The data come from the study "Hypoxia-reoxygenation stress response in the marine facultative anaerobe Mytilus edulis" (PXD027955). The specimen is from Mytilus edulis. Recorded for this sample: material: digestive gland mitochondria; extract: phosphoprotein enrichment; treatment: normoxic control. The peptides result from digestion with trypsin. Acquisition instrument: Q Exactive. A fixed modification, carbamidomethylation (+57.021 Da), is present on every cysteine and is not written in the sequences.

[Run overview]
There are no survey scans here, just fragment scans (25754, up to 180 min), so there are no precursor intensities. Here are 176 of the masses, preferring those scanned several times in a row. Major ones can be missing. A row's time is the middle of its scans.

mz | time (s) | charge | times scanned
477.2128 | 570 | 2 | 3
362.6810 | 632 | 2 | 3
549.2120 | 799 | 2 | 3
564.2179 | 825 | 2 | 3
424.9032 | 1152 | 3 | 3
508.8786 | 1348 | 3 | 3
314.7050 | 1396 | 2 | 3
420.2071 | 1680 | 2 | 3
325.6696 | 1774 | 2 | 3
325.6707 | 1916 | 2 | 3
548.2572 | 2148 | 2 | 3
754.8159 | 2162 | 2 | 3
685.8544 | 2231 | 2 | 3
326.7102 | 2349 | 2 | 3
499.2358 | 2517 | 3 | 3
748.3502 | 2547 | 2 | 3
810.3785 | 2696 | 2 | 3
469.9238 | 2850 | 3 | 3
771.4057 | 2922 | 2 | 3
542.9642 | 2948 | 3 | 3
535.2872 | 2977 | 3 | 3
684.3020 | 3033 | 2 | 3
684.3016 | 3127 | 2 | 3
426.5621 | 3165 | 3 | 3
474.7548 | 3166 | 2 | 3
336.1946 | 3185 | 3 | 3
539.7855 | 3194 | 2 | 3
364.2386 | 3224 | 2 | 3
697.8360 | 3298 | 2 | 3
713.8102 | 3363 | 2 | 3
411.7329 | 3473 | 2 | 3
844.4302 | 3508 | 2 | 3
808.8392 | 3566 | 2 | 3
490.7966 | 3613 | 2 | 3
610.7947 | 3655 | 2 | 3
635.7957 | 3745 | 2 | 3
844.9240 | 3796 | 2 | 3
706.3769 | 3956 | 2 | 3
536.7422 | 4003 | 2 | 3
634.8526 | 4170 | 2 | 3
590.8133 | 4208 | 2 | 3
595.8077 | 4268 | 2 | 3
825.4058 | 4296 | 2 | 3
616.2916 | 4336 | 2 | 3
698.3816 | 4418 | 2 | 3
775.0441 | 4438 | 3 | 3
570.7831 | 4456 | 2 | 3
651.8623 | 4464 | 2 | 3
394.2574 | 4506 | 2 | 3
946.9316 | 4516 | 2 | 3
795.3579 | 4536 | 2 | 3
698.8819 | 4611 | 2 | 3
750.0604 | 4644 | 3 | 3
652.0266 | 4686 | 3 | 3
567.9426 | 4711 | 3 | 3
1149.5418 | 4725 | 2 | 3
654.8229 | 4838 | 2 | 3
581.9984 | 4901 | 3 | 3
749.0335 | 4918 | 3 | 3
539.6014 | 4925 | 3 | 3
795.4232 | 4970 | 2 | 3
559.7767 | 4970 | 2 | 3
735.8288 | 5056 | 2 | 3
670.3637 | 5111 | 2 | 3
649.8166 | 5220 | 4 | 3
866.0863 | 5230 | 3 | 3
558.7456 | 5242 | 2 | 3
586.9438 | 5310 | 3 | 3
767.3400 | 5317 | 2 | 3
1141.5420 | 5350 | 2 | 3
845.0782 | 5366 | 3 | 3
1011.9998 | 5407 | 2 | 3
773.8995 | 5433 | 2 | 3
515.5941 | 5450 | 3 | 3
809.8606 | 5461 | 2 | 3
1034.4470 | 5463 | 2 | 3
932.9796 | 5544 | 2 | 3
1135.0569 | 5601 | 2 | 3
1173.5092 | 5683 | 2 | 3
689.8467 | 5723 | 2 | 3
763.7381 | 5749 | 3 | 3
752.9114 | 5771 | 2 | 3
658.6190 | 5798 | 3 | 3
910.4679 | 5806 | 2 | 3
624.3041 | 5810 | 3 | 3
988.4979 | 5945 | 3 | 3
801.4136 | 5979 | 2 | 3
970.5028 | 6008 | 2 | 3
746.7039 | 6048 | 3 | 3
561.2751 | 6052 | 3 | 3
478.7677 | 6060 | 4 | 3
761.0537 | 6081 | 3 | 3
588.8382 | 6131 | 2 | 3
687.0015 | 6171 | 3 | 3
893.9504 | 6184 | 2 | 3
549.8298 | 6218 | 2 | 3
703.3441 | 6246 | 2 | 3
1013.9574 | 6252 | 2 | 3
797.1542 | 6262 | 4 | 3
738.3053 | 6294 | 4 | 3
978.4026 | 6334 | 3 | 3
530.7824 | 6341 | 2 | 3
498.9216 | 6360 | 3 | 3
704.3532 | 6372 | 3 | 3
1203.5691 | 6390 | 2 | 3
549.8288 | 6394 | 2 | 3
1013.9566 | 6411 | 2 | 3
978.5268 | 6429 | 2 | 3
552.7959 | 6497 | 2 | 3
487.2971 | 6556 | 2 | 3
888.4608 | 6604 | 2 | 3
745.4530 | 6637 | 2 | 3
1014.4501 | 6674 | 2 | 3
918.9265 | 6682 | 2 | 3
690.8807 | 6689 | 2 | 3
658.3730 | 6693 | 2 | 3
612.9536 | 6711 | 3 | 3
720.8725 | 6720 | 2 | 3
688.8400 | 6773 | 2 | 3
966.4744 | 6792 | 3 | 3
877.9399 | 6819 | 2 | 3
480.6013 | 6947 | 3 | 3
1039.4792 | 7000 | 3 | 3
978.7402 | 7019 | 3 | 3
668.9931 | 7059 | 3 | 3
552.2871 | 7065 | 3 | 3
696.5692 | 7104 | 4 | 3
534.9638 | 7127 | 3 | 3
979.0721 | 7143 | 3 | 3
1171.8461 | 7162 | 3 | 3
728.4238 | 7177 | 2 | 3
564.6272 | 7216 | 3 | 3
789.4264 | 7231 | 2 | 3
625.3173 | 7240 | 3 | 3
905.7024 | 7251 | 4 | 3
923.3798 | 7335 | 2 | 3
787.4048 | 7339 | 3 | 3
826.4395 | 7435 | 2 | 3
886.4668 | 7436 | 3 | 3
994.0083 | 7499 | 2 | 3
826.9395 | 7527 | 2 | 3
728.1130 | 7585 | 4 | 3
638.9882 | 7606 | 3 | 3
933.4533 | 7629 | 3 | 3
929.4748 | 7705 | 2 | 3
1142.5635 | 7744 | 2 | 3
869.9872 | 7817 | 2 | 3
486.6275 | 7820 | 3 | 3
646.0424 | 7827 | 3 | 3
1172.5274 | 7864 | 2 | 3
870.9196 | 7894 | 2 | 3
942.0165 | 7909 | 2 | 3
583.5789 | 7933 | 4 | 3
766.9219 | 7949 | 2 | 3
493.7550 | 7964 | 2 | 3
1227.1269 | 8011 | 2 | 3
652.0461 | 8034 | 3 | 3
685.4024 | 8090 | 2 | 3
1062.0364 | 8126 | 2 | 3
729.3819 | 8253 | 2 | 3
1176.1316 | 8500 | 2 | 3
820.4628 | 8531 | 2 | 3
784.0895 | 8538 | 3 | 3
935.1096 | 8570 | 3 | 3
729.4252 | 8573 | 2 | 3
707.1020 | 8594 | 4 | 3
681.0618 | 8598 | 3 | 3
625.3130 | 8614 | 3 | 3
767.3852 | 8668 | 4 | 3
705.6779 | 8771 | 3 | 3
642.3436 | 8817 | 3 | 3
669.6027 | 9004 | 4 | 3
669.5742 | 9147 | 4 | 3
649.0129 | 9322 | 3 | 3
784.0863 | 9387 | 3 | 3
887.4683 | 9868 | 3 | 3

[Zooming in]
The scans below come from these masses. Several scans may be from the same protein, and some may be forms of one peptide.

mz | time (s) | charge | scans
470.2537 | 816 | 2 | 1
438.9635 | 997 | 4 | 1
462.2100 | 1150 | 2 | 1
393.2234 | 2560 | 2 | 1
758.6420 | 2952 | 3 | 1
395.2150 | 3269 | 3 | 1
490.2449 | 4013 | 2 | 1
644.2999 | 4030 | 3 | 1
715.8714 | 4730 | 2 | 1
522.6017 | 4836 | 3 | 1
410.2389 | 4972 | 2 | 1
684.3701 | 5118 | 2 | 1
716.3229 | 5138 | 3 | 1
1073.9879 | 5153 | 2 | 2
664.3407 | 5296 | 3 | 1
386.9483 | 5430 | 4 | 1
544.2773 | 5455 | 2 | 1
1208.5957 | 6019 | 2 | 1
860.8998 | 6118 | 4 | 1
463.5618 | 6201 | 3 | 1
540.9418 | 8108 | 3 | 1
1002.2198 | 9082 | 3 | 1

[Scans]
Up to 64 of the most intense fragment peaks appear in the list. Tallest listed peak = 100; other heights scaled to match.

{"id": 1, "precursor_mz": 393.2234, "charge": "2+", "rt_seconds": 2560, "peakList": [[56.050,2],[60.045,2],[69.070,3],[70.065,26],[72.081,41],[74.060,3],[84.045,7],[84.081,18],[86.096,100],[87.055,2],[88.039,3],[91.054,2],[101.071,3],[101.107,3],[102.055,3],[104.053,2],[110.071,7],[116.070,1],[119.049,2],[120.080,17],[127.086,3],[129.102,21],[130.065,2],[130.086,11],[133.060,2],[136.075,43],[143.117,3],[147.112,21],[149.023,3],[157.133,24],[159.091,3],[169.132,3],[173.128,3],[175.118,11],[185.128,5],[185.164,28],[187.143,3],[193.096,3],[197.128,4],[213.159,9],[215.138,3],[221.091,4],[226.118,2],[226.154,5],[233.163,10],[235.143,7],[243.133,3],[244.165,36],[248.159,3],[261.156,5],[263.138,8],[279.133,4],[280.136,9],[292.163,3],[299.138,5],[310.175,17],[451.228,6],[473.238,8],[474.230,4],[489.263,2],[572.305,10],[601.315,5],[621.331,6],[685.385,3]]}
Putative IDs:
1. ALEIDPK: 0.70
Peak assignments:
- P immonium, 70.065
- E-H2O immonium, 84.045
- K-NH3 immonium, 84.081
- L/I immonium, 86.096
- D immonium, 88.039
- K immonium, 101.107
- E immonium, 102.055
- y(1)-H2O, 129.102
- y(1)-NH3, 130.086
- y(1), 147.112
- a(2), 157.133
- b(2), 185.128
- y(2)-H2O, 226.154
- y(2), 244.165
- y(5)-H2O++, 292.163
- y(5), 601.315
- b(6)-H2O, 621.331

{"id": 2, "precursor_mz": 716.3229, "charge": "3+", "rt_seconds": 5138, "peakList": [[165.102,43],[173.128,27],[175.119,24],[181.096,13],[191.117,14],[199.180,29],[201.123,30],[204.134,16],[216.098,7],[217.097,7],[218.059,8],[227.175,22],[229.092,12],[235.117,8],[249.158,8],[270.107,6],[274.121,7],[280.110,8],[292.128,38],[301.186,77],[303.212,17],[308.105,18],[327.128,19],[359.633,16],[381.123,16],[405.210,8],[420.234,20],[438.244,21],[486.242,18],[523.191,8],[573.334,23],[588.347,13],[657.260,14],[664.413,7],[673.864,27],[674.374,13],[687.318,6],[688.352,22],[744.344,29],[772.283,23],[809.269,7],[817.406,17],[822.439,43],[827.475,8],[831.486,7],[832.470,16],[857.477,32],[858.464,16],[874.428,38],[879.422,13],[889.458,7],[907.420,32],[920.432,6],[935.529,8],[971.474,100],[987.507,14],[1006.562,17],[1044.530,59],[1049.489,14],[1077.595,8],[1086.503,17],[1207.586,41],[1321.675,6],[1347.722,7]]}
Putative IDs:
1. YQIPNDACVDPGEDAEVVR: 0.90
Peak assignments:
- y(1), 175.119
- DPG internal, 270.107
- b(2)-H2O, 274.121
- b(2), 292.128
- PND internal, 327.128
- b(3), 405.210
- y(9)++, 486.242
- y(5), 573.334
- PNDACV internal, 657.260
- y(6), 688.352
- y(7), 817.406
- y(8), 874.428
- y(9), 971.474
- y(10), 1086.503

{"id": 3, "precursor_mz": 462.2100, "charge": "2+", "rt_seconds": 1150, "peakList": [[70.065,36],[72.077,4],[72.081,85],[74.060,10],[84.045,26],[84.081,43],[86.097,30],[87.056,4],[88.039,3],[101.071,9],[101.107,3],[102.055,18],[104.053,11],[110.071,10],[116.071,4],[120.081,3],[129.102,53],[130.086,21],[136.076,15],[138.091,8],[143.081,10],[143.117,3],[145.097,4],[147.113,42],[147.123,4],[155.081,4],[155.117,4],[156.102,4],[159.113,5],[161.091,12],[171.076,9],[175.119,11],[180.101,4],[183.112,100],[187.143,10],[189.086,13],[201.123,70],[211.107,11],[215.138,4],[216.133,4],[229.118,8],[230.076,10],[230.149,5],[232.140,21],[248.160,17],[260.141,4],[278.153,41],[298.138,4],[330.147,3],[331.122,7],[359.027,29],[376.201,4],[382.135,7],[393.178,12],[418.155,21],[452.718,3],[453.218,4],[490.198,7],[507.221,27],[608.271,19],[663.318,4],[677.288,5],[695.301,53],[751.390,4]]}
Putative IDs:
1. EVSTNDMK: 0.99
Peak assignments:
- V immonium, 72.081
- T immonium, 74.060
- E-H2O immonium, 84.045
- K-NH3 immonium, 84.081
- N immonium, 87.056
- D immonium, 88.039
- K immonium, 101.107
- a(1), 102.055
- M immonium, 104.053
- y(1)-H2O, 129.102
- y(1)-NH3, 130.086
- y(1), 147.113
- ST-CO internal, 161.091
- ST-H2O internal, 171.076
- ST internal, 189.086
- a(2), 201.123
- b(2)-H2O, 211.107
- b(2), 229.118
- ND internal, 230.076
- y(2)-H2O, 260.141
- y(2), 278.153
- b(3)-H2O, 298.138
- TND internal, 331.122
- y(3), 393.178
- STND internal, 418.155
- y(4)-NH3, 490.198
- y(4), 507.221
- y(5), 608.271
- y(6)-H2O, 677.288
- y(6), 695.301

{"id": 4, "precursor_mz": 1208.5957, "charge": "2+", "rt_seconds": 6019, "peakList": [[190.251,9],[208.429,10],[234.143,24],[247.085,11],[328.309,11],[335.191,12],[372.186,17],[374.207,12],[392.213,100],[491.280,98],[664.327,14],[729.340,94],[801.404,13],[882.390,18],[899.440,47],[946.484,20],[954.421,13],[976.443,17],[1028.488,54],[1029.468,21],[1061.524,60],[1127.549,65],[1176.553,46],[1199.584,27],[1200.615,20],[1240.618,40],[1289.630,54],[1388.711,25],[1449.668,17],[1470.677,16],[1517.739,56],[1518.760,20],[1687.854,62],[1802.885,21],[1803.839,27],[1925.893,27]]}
Putative IDs:
1. KNELEDGIEVLDDQNNVVGTSK: 0.99
Peak assignments:
- y(2), 234.143
- y(3), 335.191
- b(3), 372.186
- y(4)-H2O, 374.207
- y(4), 392.213
- y(5), 491.280
- b(6), 729.340
- y(8)-NH3, 801.404
- b(8), 899.440
- y(9), 946.484
- b(9), 1028.488
- y(10), 1061.524
- b(10), 1127.549
- y(11), 1176.553
- parent-H2O++, 1199.584
- b(11), 1240.618
- y(12), 1289.630
- y(13), 1388.711
- b(13), 1470.677
- y(14), 1517.739
- y(16), 1687.854
- y(17), 1802.885
- b(17), 1925.893

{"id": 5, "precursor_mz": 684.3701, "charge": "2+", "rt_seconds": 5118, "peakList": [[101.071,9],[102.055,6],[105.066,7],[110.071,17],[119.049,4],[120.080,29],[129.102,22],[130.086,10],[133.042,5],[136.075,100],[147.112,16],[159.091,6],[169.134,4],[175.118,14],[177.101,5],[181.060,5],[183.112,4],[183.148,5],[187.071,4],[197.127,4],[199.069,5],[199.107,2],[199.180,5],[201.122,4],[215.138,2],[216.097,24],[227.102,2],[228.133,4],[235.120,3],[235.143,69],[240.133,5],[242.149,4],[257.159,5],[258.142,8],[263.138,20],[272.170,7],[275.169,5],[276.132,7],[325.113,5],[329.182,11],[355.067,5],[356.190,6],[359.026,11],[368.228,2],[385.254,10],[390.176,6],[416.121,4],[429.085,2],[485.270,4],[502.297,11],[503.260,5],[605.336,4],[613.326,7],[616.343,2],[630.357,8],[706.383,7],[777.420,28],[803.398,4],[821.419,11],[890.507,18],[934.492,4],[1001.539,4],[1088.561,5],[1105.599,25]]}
Putative IDs:
1. YVSQLFQNLQK: 0.99
Peak assignments:
- Q immonium, 101.071
- F immonium, 120.080
- y(1)-H2O, 129.102
- y(1)-NH3, 130.086
- Y immonium, 136.075
- y(1), 147.112
- SQ internal, 216.097
- NL internal, 228.133
- a(2), 235.143
- QL internal, 242.149
- y(2)-H2O, 257.159
- y(2)-NH3, 258.142
- b(2), 263.138
- y(2), 275.169
- FQ internal, 276.132
- SQL internal, 329.182
- QNL internal, 356.190
- FQN internal, 390.176
- y(4)-NH3, 485.270
- y(4), 502.297
- LFQN internal, 503.260
- y(5)-NH3, 613.326
- y(5), 630.357
- y(6), 777.420
- y(7), 890.507
- y(8)-NH3, 1001.539
- y(9)-NH3, 1088.561
- y(9), 1105.599

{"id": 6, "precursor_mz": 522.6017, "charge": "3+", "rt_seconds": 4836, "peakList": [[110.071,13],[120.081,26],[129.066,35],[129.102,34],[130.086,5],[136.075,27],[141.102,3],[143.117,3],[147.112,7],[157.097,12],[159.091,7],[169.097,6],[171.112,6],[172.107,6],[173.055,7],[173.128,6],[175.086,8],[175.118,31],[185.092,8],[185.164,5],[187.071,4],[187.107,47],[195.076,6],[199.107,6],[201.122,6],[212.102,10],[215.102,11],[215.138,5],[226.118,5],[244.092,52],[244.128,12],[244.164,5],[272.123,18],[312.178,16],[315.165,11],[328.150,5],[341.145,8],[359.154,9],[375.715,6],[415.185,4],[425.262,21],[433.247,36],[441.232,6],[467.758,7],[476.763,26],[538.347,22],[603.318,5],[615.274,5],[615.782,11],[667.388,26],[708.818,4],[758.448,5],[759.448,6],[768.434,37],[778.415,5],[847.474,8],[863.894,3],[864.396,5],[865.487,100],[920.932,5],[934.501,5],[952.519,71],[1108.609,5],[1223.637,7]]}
Putative IDs: no confident match

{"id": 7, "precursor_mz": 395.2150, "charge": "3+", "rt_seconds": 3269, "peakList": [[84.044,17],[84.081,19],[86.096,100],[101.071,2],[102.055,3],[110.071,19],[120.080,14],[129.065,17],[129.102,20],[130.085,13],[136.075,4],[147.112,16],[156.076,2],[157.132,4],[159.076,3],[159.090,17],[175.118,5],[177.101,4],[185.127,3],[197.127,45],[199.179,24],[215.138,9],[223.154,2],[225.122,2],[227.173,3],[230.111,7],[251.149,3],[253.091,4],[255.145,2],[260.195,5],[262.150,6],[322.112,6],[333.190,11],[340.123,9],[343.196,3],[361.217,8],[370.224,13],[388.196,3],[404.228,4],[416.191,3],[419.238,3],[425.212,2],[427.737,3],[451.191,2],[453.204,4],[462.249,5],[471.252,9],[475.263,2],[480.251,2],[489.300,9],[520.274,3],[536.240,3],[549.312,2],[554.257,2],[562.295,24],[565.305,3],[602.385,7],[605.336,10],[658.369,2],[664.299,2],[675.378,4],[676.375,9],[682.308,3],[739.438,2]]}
Putative IDs:
1. EISDHITQLK: 0.99
Peak assignments:
- E-H2O immonium, 84.044
- K-NH3 immonium, 84.081
- L/I immonium, 86.096
- Q immonium, 101.071
- a(1), 102.055
- H immonium, 110.071
- y(1)-H2O, 129.102
- y(1)-NH3, 130.085
- y(1), 147.112
- a(2), 215.138
- b(2)-H2O, 225.122
- y(2), 260.195
- SDH-H2O internal, 322.112
- SDH internal, 340.123
- ITQ internal, 343.196
- y(6)-H2O++, 361.217
- y(6)++, 370.224
- y(7)++, 427.737
- ISDH internal, 453.204
- y(8)-H2O++, 462.249
- y(8)++, 471.252
- HITQ internal, 480.251
- y(4), 489.300
- y(5), 602.385
- y(6), 739.438

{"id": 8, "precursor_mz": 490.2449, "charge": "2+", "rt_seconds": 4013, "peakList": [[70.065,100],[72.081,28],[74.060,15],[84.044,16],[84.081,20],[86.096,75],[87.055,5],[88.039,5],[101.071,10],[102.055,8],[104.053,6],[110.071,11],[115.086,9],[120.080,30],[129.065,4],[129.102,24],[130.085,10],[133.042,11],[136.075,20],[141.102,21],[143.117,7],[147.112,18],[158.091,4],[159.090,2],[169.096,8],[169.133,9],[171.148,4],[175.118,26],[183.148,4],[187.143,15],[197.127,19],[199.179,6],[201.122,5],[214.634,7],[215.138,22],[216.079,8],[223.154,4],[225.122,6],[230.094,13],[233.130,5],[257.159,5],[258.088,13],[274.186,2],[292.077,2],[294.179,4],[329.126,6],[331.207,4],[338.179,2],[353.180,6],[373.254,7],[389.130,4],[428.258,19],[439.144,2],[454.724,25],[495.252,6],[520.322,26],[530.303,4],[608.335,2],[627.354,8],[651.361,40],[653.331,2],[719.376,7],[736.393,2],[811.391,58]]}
Putative IDs:
1. APCMFVVR: 0.99
Peak assignments:
- P immonium, 70.065
- V immonium, 72.081
- M immonium, 104.053
- F immonium, 120.080
- C(cam) immonium, 133.042
- a(2), 141.102
- y(1)-NH3, 158.091
- b(2), 169.096
- y(1), 175.118
- PC-CO internal, 230.094
- y(2)-NH3, 257.159
- PC internal, 258.088
- y(2), 274.186
- CM internal, 292.077
- b(3), 329.126
- y(3), 373.254
- PCM internal, 389.130
- CMF internal, 439.144
- y(7)++, 454.724
- y(4), 520.322
- y(5), 651.361
- y(6), 811.391

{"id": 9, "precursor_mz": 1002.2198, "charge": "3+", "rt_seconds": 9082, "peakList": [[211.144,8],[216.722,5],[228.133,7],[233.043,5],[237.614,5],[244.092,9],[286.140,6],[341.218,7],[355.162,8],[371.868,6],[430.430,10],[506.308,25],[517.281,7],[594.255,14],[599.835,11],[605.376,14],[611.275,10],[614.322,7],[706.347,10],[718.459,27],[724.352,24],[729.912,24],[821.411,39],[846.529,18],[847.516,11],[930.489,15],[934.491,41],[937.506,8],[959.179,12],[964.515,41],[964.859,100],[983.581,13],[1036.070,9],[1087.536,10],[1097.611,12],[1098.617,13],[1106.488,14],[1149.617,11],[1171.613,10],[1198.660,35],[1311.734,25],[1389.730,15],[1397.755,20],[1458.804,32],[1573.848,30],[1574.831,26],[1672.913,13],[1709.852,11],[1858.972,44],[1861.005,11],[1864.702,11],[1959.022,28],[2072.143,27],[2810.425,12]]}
Putative IDs:
1. IPPGAEAANILVGEVDFLTNHQIVAFIR: 0.90
Peak assignments:
- b(2), 211.144
- NI internal, 228.133
- VGE internal, 286.140
- NIL internal, 341.218
- PGAE internal, 355.162
- y(4), 506.308
- y(10)++, 599.835
- y(5), 605.376
- y(6), 718.459
- y(12)++, 729.912
- b(9), 821.411
- y(7), 846.529
- b(10), 934.491
- y(27)+++, 964.515
- y(8), 983.581
- y(18)++, 1036.070
- y(9), 1097.611
- y(9) M+1, 1098.617
- y(20)++, 1149.617
- y(10), 1198.660
- y(11), 1311.734
- y(26)++, 1397.755
- y(12), 1458.804
- y(13), 1573.848
- y(14), 1672.913
- y(16), 1858.972

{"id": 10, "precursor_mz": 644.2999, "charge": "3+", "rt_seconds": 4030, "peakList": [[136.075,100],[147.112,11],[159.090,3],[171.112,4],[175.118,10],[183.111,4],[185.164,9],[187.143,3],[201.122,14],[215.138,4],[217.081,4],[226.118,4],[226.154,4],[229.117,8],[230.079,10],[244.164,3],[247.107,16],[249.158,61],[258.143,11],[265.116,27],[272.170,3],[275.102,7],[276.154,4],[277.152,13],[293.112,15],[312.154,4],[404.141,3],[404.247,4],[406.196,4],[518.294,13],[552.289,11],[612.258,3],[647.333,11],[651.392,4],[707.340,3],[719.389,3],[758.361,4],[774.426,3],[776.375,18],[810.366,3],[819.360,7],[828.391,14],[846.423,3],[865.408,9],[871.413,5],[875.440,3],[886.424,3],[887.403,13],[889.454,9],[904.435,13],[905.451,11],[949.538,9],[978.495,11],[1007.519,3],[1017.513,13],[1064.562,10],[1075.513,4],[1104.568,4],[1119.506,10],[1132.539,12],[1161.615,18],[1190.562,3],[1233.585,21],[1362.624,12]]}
Putative IDs:
1. YLEYETDLQEENKEK: 0.99
Peak assignments:
- Y immonium, 136.075
- y(1), 147.112
- DL-CO internal, 201.122
- TD internal, 217.081
- DL internal, 229.117
- a(2), 249.158
- y(2)-H2O, 258.143
- EY-CO internal, 265.116
- EY-H2O internal, 275.102
- y(2), 276.154
- b(2), 277.152
- EY internal, 293.112
- y(3), 404.247
- b(3), 406.196
- y(4), 518.294
- y(5), 647.333
- y(6)-H2O, 758.361
- y(6), 776.375
- b(13)-H2O++, 819.360
- y(7)-H2O, 886.424
- y(7)-NH3, 887.403
- y(7), 904.435
- y(8), 1017.513
- y(9), 1132.539
- y(10), 1233.585
- y(11), 1362.624

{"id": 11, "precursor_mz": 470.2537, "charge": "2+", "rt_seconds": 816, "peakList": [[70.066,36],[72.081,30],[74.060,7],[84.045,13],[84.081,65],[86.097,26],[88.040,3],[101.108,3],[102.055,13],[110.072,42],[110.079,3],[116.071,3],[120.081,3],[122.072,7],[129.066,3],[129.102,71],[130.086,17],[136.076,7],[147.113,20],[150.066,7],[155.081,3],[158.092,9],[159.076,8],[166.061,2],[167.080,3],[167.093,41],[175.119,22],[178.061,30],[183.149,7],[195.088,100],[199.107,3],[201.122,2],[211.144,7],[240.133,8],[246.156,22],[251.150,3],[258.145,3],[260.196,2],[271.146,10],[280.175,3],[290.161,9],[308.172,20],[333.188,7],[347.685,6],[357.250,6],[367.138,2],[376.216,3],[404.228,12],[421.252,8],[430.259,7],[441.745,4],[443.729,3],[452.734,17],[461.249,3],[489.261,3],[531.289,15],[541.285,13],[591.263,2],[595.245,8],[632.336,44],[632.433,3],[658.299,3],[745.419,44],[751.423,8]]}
Putative IDs:
1. GHLTGVEAR: 0.99
Peak assignments:
- V immonium, 72.081
- T immonium, 74.060
- E-H2O immonium, 84.045
- L/I immonium, 86.097
- E immonium, 102.055
- H immonium, 110.072
- y(1)-NH3, 158.092
- TG internal, 159.076
- a(2), 167.093
- y(1), 175.119
- b(2), 195.088
- TGV-H2O internal, 240.133
- y(2), 246.156
- HL internal, 251.150
- TGV internal, 258.145
- a(3), 280.175
- b(3)-H2O, 290.161
- b(3), 308.172
- y(8)++, 441.745
- parent-H2O++, 461.249
- y(5), 531.289
- y(6), 632.336
- y(7), 745.419

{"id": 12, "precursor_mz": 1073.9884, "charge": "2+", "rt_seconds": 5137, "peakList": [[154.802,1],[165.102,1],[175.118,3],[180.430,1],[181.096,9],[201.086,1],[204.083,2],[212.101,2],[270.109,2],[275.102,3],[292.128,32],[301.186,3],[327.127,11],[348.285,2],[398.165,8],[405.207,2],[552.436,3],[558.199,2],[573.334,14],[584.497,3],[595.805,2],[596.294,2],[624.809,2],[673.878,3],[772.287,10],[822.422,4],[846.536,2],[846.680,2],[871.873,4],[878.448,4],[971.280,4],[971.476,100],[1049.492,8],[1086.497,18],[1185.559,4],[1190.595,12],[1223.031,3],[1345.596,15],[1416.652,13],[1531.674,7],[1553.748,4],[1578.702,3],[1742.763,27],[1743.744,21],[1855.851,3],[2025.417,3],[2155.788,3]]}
Same neutral mass as scan 2, in a different charge state and at about the same time. The peaks in common include that scan's b(2), b(3), y(1), y(5), y(9) and y(10).
Putative IDs:
1. YQIPNDACVDPGEDAEVVR: 0.99
Peak assignments:
- y(1), 175.118
- AE internal, 201.086
- PN internal, 212.101
- DPG internal, 270.109
- b(2)-NH3, 275.102
- b(2), 292.128
- PND internal, 327.127
- PNDA internal, 398.165
- b(3), 405.207
- PNDAC internal, 558.199
- y(5), 573.334
- y(16)++, 871.873
- y(9), 971.476
- y(10), 1086.497
- y(11), 1185.559
- y(12), 1345.596
- y(13), 1416.652
- y(14), 1531.674
- y(16), 1742.763
- y(17), 1855.851

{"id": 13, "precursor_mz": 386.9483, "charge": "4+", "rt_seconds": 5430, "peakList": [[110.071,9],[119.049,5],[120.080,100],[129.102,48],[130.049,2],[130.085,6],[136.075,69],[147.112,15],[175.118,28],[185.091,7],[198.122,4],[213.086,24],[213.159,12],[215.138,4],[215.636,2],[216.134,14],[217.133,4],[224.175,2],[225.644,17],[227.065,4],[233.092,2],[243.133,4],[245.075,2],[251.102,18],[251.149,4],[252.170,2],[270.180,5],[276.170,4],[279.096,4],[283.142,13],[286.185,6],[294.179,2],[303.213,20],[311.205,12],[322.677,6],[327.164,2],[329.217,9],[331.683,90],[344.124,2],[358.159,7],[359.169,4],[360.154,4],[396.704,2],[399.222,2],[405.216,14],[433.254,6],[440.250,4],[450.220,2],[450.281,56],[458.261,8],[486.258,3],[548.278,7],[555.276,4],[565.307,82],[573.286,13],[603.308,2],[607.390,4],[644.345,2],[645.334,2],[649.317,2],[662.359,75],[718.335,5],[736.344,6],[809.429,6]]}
Putative IDs:
1. SKLEDYFPDFKR: 0.98
Peak assignments:
- F immonium, 120.080
- Y immonium, 136.075
- y(1), 175.118
- PD-CO internal, 185.091
- b(2)-H2O, 198.122
- PD internal, 213.086
- LE-CO internal, 215.138
- b(2), 216.134
- y(3)-NH3++, 217.133
- y(3)++, 225.644
- ED-H2O internal, 227.065
- LE internal, 243.133
- ED internal, 245.075
- DY-CO internal, 251.102
- FK internal, 276.170
- DY internal, 279.096
- y(2)-NH3, 286.185
- y(2), 303.213
- b(3)-H2O, 311.205
- y(5)-H2O++, 322.677
- b(3), 329.217
- y(5)++, 331.683
- LED internal, 358.159
- FPD internal, 360.154
- y(6)-NH3++, 396.704
- y(6)++, 405.216
- y(3)-NH3, 433.254
- b(4)-H2O, 440.250
- y(3), 450.281
- b(4), 458.261
- KLED internal, 486.258
- y(4)-NH3, 548.278
- b(5)-H2O, 555.276
- y(4), 565.307
- b(5), 573.286
- y(5)-H2O, 644.345
- y(5)-NH3, 645.334
- y(5), 662.359
- b(6)-H2O, 718.335
- b(6), 736.344
- y(6), 809.429

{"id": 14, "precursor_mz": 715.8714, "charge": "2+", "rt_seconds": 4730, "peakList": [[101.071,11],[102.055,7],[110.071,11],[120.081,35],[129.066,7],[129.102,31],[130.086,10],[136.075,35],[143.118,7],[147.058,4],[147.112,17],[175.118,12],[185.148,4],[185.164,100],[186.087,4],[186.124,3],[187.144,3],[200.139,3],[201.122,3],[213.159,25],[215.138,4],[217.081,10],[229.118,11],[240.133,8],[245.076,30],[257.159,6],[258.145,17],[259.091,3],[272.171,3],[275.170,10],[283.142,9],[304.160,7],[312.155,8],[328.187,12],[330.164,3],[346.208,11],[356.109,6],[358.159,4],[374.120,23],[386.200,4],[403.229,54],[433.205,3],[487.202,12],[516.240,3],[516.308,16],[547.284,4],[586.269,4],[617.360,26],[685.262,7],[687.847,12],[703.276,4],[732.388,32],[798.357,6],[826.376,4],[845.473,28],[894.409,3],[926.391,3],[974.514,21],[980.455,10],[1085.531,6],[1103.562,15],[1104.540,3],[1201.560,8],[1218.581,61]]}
Putative IDs:
1. VIDEELDTIGAQK: 0.99
Peak assignments:
- Q immonium, 101.071
- E immonium, 102.055
- GA internal, 129.066
- y(1)-H2O, 129.102
- y(1)-NH3, 130.086
- y(1), 147.112
- a(2), 185.164
- TI-CO internal, 187.144
- ID-CO internal, 201.122
- b(2), 213.159
- TI internal, 215.138
- DT internal, 217.081
- ID internal, 229.118
- DE internal, 245.076
- y(2)-H2O, 257.159
- y(2)-NH3, 258.145
- EE internal, 259.091
- y(2), 275.170
- LDT-H2O internal, 312.155
- b(3), 328.187
- LDT internal, 330.164
- y(3), 346.208
- DEE-H2O internal, 356.109
- IDE internal, 358.159
- DEE internal, 374.120
- y(4)-NH3, 386.200
- y(4), 403.229
- IDEE internal, 487.202
- y(5), 516.308
- b(5), 586.269
- y(6), 617.360
- y(7), 732.388
- y(8), 845.473
- y(9), 974.514
- b(10), 1085.531
- y(10), 1103.562
- y(11)-NH3, 1201.560
- y(11), 1218.581

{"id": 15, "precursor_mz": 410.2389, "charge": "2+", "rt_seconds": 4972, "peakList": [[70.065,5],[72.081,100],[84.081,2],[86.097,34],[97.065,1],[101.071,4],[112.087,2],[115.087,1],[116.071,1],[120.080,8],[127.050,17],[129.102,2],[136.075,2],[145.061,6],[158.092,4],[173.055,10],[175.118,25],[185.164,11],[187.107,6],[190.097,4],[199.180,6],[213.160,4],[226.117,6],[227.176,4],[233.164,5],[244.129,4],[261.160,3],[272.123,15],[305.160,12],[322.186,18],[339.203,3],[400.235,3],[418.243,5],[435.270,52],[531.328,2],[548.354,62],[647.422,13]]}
Putative IDs:
1. GDVLFIR: 0.50
2. GDLVFIR: 0.10
3. GDIVFLR: 0.10
Peak assignments (first sequence):
- V immonium, 72.081
- L/I immonium, 86.097
- R-NH3 immonium, 112.087
- F immonium, 120.080
- a(2), 145.061
- y(1)-NH3, 158.092
- b(2), 173.055
- y(1), 175.118
- VL-CO internal, 185.164
- VL internal, 213.160
- LF-CO internal, 233.164
- a(3), 244.129
- LF internal, 261.160
- b(3), 272.123
- y(3)-NH3, 418.243
- y(3), 435.270
- y(4)-NH3, 531.328
- y(4), 548.354
- y(5), 647.422

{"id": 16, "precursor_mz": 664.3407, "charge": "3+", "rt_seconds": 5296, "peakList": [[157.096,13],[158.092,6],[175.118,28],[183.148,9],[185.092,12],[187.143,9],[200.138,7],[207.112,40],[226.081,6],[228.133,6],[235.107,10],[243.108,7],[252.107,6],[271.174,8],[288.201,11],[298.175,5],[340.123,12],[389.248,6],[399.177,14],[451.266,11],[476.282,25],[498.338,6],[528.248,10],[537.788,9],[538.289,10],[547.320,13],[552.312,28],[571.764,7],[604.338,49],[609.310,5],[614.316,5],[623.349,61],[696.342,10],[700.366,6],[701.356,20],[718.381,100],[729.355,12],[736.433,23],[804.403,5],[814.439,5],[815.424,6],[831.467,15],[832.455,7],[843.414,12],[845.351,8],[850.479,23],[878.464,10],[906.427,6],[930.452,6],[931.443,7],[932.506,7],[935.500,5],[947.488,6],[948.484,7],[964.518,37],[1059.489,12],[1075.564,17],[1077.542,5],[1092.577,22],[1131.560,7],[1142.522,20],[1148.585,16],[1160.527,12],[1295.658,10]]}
Putative IDs:
1. SPIFNHFSETINGASTLR: 0.99
Peak assignments:
- a(2), 157.096
- y(1)-NH3, 158.092
- y(1), 175.118
- b(2), 185.092
- IN-CO internal, 200.138
- FS-CO internal, 207.112
- IN internal, 228.133
- FS internal, 235.107
- NGA internal, 243.108
- NH internal, 252.107
- y(2)-NH3, 271.174
- y(2), 288.201
- b(3), 298.175
- y(3), 389.248
- FNH internal, 399.177
- y(4), 476.282
- y(5), 547.320
- b(10)-H2O++, 571.764
- y(6), 604.338
- PIFNH internal, 609.310
- b(6), 696.342
- y(7)-H2O, 700.366
- y(7)-NH3, 701.356
- y(7), 718.381
- y(8)-NH3, 814.439
- y(8), 831.467
- b(7), 843.414
- b(8), 930.452
- y(9), 932.506
- b(9), 1059.489
- y(11)-NH3, 1131.560
- b(10)-H2O, 1142.522
- y(11), 1148.585
- b(10), 1160.527
- y(12), 1295.658

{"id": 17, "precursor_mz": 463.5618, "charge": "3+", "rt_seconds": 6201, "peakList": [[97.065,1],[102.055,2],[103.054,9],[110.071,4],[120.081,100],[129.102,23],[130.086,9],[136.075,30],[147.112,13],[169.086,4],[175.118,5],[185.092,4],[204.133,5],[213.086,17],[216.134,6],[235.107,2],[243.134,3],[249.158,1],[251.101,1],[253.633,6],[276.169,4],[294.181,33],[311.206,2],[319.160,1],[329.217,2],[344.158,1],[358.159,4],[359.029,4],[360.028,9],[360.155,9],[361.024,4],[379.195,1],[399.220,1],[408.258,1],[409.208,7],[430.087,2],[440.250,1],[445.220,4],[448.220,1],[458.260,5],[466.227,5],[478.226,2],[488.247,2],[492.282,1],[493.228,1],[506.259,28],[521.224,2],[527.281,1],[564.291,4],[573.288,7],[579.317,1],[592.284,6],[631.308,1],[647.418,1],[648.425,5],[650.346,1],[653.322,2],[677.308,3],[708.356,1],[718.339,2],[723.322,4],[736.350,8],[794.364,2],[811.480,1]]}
Against scan 13, the neutral mass is about 156.10 Da lighter. The peaks in common include scan 13's b(2), b(3), b(4), b(5) and b(6). Shifted by that mass, divided by the ion's charge: that scan's y(2) to 147.112 (y(1) here), y(3) to 294.181 (y(2) here), y(4) to 409.208 (y(3) here), y(5) to 506.259 (y(4) here), y(5)++ to 253.633 (y(4)++ here).
Putative IDs:
1. SKLEDYFPDFK: 0.99
Peak assignments:
- E immonium, 102.055
- F immonium, 120.081
- y(1)-H2O, 129.102
- y(1)-NH3, 130.086
- Y immonium, 136.075
- y(1), 147.112
- PD-CO internal, 185.092
- PD internal, 213.086
- b(2), 216.134
- LE internal, 243.134
- y(4)++, 253.633
- y(2)-H2O, 276.169
- y(2), 294.181
- b(3)-H2O, 311.206
- b(3), 329.217
- LED internal, 358.159
- FPD internal, 360.155
- y(3), 409.208
- b(4)-H2O, 440.250
- b(4), 458.260
- y(4)-H2O, 488.247
- y(4), 506.259
- LEDY internal, 521.224
- b(5), 573.288
- y(5), 653.322
- a(6), 708.356
- b(6)-H2O, 718.339
- b(6), 736.350

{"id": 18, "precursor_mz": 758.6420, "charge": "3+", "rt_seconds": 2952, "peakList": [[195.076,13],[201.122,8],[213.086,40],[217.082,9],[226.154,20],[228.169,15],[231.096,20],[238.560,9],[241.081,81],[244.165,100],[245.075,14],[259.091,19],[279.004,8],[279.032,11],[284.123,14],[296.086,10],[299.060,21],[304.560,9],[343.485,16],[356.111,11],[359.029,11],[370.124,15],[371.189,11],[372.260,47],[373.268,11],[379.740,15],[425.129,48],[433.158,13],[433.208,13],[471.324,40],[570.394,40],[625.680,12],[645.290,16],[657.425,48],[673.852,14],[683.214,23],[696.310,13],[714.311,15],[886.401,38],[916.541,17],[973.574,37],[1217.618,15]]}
Putative IDs: not identified

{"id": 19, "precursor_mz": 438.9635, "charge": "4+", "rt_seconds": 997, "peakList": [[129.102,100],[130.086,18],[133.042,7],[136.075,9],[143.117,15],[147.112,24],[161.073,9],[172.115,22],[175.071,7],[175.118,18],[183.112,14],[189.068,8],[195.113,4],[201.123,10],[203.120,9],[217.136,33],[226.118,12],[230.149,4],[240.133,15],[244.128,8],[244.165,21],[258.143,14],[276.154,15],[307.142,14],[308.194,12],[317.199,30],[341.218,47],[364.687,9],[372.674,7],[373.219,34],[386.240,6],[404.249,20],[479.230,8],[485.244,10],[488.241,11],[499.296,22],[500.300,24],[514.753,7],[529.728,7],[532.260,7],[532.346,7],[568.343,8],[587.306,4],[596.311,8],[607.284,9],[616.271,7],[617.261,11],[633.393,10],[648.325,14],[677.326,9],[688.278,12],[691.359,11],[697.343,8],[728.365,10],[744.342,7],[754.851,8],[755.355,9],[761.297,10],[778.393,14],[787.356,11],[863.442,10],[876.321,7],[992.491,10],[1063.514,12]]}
Putative IDs: no confident match

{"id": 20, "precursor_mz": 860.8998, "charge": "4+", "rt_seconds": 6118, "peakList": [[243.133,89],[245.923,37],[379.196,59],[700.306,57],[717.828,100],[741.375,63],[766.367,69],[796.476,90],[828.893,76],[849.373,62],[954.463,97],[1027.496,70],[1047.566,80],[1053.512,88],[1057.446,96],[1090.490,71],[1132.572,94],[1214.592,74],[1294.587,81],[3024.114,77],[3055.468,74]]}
Putative IDs: unassigned

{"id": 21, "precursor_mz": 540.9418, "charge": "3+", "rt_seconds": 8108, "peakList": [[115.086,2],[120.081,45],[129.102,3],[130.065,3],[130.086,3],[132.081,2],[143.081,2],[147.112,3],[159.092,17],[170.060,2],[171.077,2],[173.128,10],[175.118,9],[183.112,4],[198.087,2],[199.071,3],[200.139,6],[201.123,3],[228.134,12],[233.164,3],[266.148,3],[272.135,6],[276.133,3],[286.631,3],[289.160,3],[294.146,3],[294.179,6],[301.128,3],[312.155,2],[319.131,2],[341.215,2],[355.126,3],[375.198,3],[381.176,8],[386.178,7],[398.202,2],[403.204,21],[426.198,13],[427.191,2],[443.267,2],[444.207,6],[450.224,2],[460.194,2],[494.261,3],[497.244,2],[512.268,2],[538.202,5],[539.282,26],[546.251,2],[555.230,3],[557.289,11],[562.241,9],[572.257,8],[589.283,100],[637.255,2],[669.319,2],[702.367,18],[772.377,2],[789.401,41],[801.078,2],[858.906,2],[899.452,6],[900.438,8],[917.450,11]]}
Putative IDs:
1. ESLNLFQSIWNNR: 0.99
Peak assignments:
- F immonium, 120.081
- W immonium, 159.092
- SL-CO internal, 173.128
- y(1), 175.118
- SL-H2O internal, 183.112
- b(2)-H2O, 199.071
- LN-CO internal, 200.139
- SL internal, 201.123
- LN internal, 228.134
- y(2)-NH3, 272.135
- FQ internal, 276.133
- y(4)-NH3++, 286.631
- y(2), 289.160
- WN internal, 301.128
- b(3)-H2O, 312.155
- LNL internal, 341.215
- y(3)-NH3, 386.178
- y(3), 403.204
- b(4)-H2O, 426.198
- b(4), 444.207
- y(7)-H2O++, 450.224
- b(5)-H2O, 539.282
- b(5), 557.289
- y(4)-NH3, 572.257
- y(4), 589.283
- y(5), 702.367
- y(6)-NH3, 772.377
- y(6), 789.401
- y(7)-H2O, 899.452
- y(7)-NH3, 900.438
- y(7), 917.450

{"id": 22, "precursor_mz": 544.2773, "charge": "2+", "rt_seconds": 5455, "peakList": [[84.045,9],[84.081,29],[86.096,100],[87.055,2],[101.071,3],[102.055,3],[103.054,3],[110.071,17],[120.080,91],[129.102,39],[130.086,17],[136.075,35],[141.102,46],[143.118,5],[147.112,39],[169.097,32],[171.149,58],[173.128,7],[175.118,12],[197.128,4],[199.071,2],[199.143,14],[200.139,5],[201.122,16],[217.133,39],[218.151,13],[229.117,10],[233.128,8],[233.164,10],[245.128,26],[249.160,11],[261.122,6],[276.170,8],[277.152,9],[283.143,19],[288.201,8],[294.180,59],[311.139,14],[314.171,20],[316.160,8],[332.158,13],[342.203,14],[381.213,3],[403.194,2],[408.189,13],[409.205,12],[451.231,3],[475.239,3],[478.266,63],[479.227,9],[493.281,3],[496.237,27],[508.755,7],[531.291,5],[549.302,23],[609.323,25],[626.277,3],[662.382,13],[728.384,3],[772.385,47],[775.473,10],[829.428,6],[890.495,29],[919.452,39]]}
Putative IDs:
1. APFYISDFK: 0.99
Peak assignments:
- K-NH3 immonium, 84.081
- L/I immonium, 86.096
- F immonium, 120.080
- y(1)-H2O, 129.102
- y(1)-NH3, 130.086
- Y immonium, 136.075
- a(2), 141.102
- y(1), 147.112
- b(2), 169.097
- IS-CO internal, 173.128
- IS internal, 201.122
- PF-CO internal, 217.133
- PF internal, 245.128
- y(2)-H2O, 276.170
- y(2)-NH3, 277.152
- FY-CO internal, 283.143
- y(2), 294.180
- FY internal, 311.139
- PFY internal, 408.189
- y(3), 409.205
- a(4), 451.231
- b(4), 479.227
- y(4), 496.237
- y(8)++, 508.755
- y(5), 609.323
- y(6), 772.385
- y(7), 919.452
Probable co-eluting peptide: VVDLLAPYAK (2+, m/z 544.82): b(2) 199.143, y(2) 218.151, b(3) 314.171, y(3) 381.213, y(4) 478.266, y(5) 549.302, y(6) 662.382, y(7) 775.473, y(8) 890.495

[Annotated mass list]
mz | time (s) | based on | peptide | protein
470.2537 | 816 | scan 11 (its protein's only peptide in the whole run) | GHLTGVEAR | ITSN (A0A8S3VCP9) (rests on one peptide)
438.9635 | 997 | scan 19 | unknown | -
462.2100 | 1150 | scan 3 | EVSTNDMK | Small ribosomal subunit protein eS1 (A0A8S3S1Z5)
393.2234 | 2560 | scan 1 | ALEIDPK (uncertain) | peptidylprolyl isomerase (A0A8S3RIT4), if the peptide is right
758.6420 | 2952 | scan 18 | unknown | -
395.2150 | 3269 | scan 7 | EISDHITQLK | Ferritin (G0YGJ9)
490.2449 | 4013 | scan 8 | APCMFVVR | Small ribosomal subunit protein eS1 (A0A8S3S1Z5)
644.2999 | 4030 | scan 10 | YLEYETDLQEENKEK | peptidylprolyl isomerase (A0A8S3RIT4)
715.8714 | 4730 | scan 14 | VIDEELDTIGAQK | PARS (A0A8S3TCW0)
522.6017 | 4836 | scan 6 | unknown | -
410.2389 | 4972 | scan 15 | GDVLFIR (uncertain) | -
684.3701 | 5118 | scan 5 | YVSQLFQNLQK | PARS (A0A8S3TCW0)
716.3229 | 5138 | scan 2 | YQIPNDACVDPGEDAEVVR | Guanine nucleotide-binding protein G(s) subunit alpha (A0A8S3PU17)
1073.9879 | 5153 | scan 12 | YQIPNDACVDPGEDAEVVR | Guanine nucleotide-binding protein G(s) subunit alpha (A0A8S3PU17)
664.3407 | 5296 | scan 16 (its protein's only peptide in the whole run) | SPIFNHFSETINGASTLR | ABC-type glutathione-S-conjugate transporter (A0A8S3RAR4) (rests on one peptide)
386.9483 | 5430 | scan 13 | SKLEDYFPDFKR | Guanine nucleotide-binding protein G(s) subunit alpha (A0A8S3PU17)
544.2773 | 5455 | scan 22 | APFYISDFK | Uncharacterized protein (A0A8S3UP95)
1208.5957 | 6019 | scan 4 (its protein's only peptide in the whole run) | KNELEDGIEVLDDQNNVVGTSK | SFXN5 (A0A8S3Q6Y0) (rests on one peptide)
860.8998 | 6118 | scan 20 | unknown | -
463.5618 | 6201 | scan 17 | SKLEDYFPDFK | Guanine nucleotide-binding protein G(s) subunit alpha (A0A8S3PU17)
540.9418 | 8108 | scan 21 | ESLNLFQSIWNNR | Guanine nucleotide-binding protein G(s) subunit alpha (A0A8S3PU17)
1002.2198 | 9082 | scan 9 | IPPGAEAANILVGEVDFLTNHQIVAFIR | Uncharacterized protein (A0A8S3UP95)

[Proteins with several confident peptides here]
- Scans 2, 12, 13, 17 and 21: 4 peptides of Guanine nucleotide-binding protein G(s) subunit alpha (MEDL_2858, A0A8S3PU17). These scans cover residues 48-60 and 86-116 of its 174 residues.
- Scans 3 and 8: 2 peptides of Small ribosomal subunit protein eS1 (MEDL_26476, A0A8S3S1Z5). These scans cover residues 35-42 and 175-182 of its 613 residues.
- Scans 5 and 14: 2 peptides of PARS (MEDL_39999, A0A8S3TCW0). These scans cover residues 28-38 and 84-96 of its 178 residues.
- Scans 9 and 22: 2 peptides of Uncharacterized protein (MEDL_56150, A0A8S3UP95). These scans cover residues 4-31 and 151-159 of its 208 residues.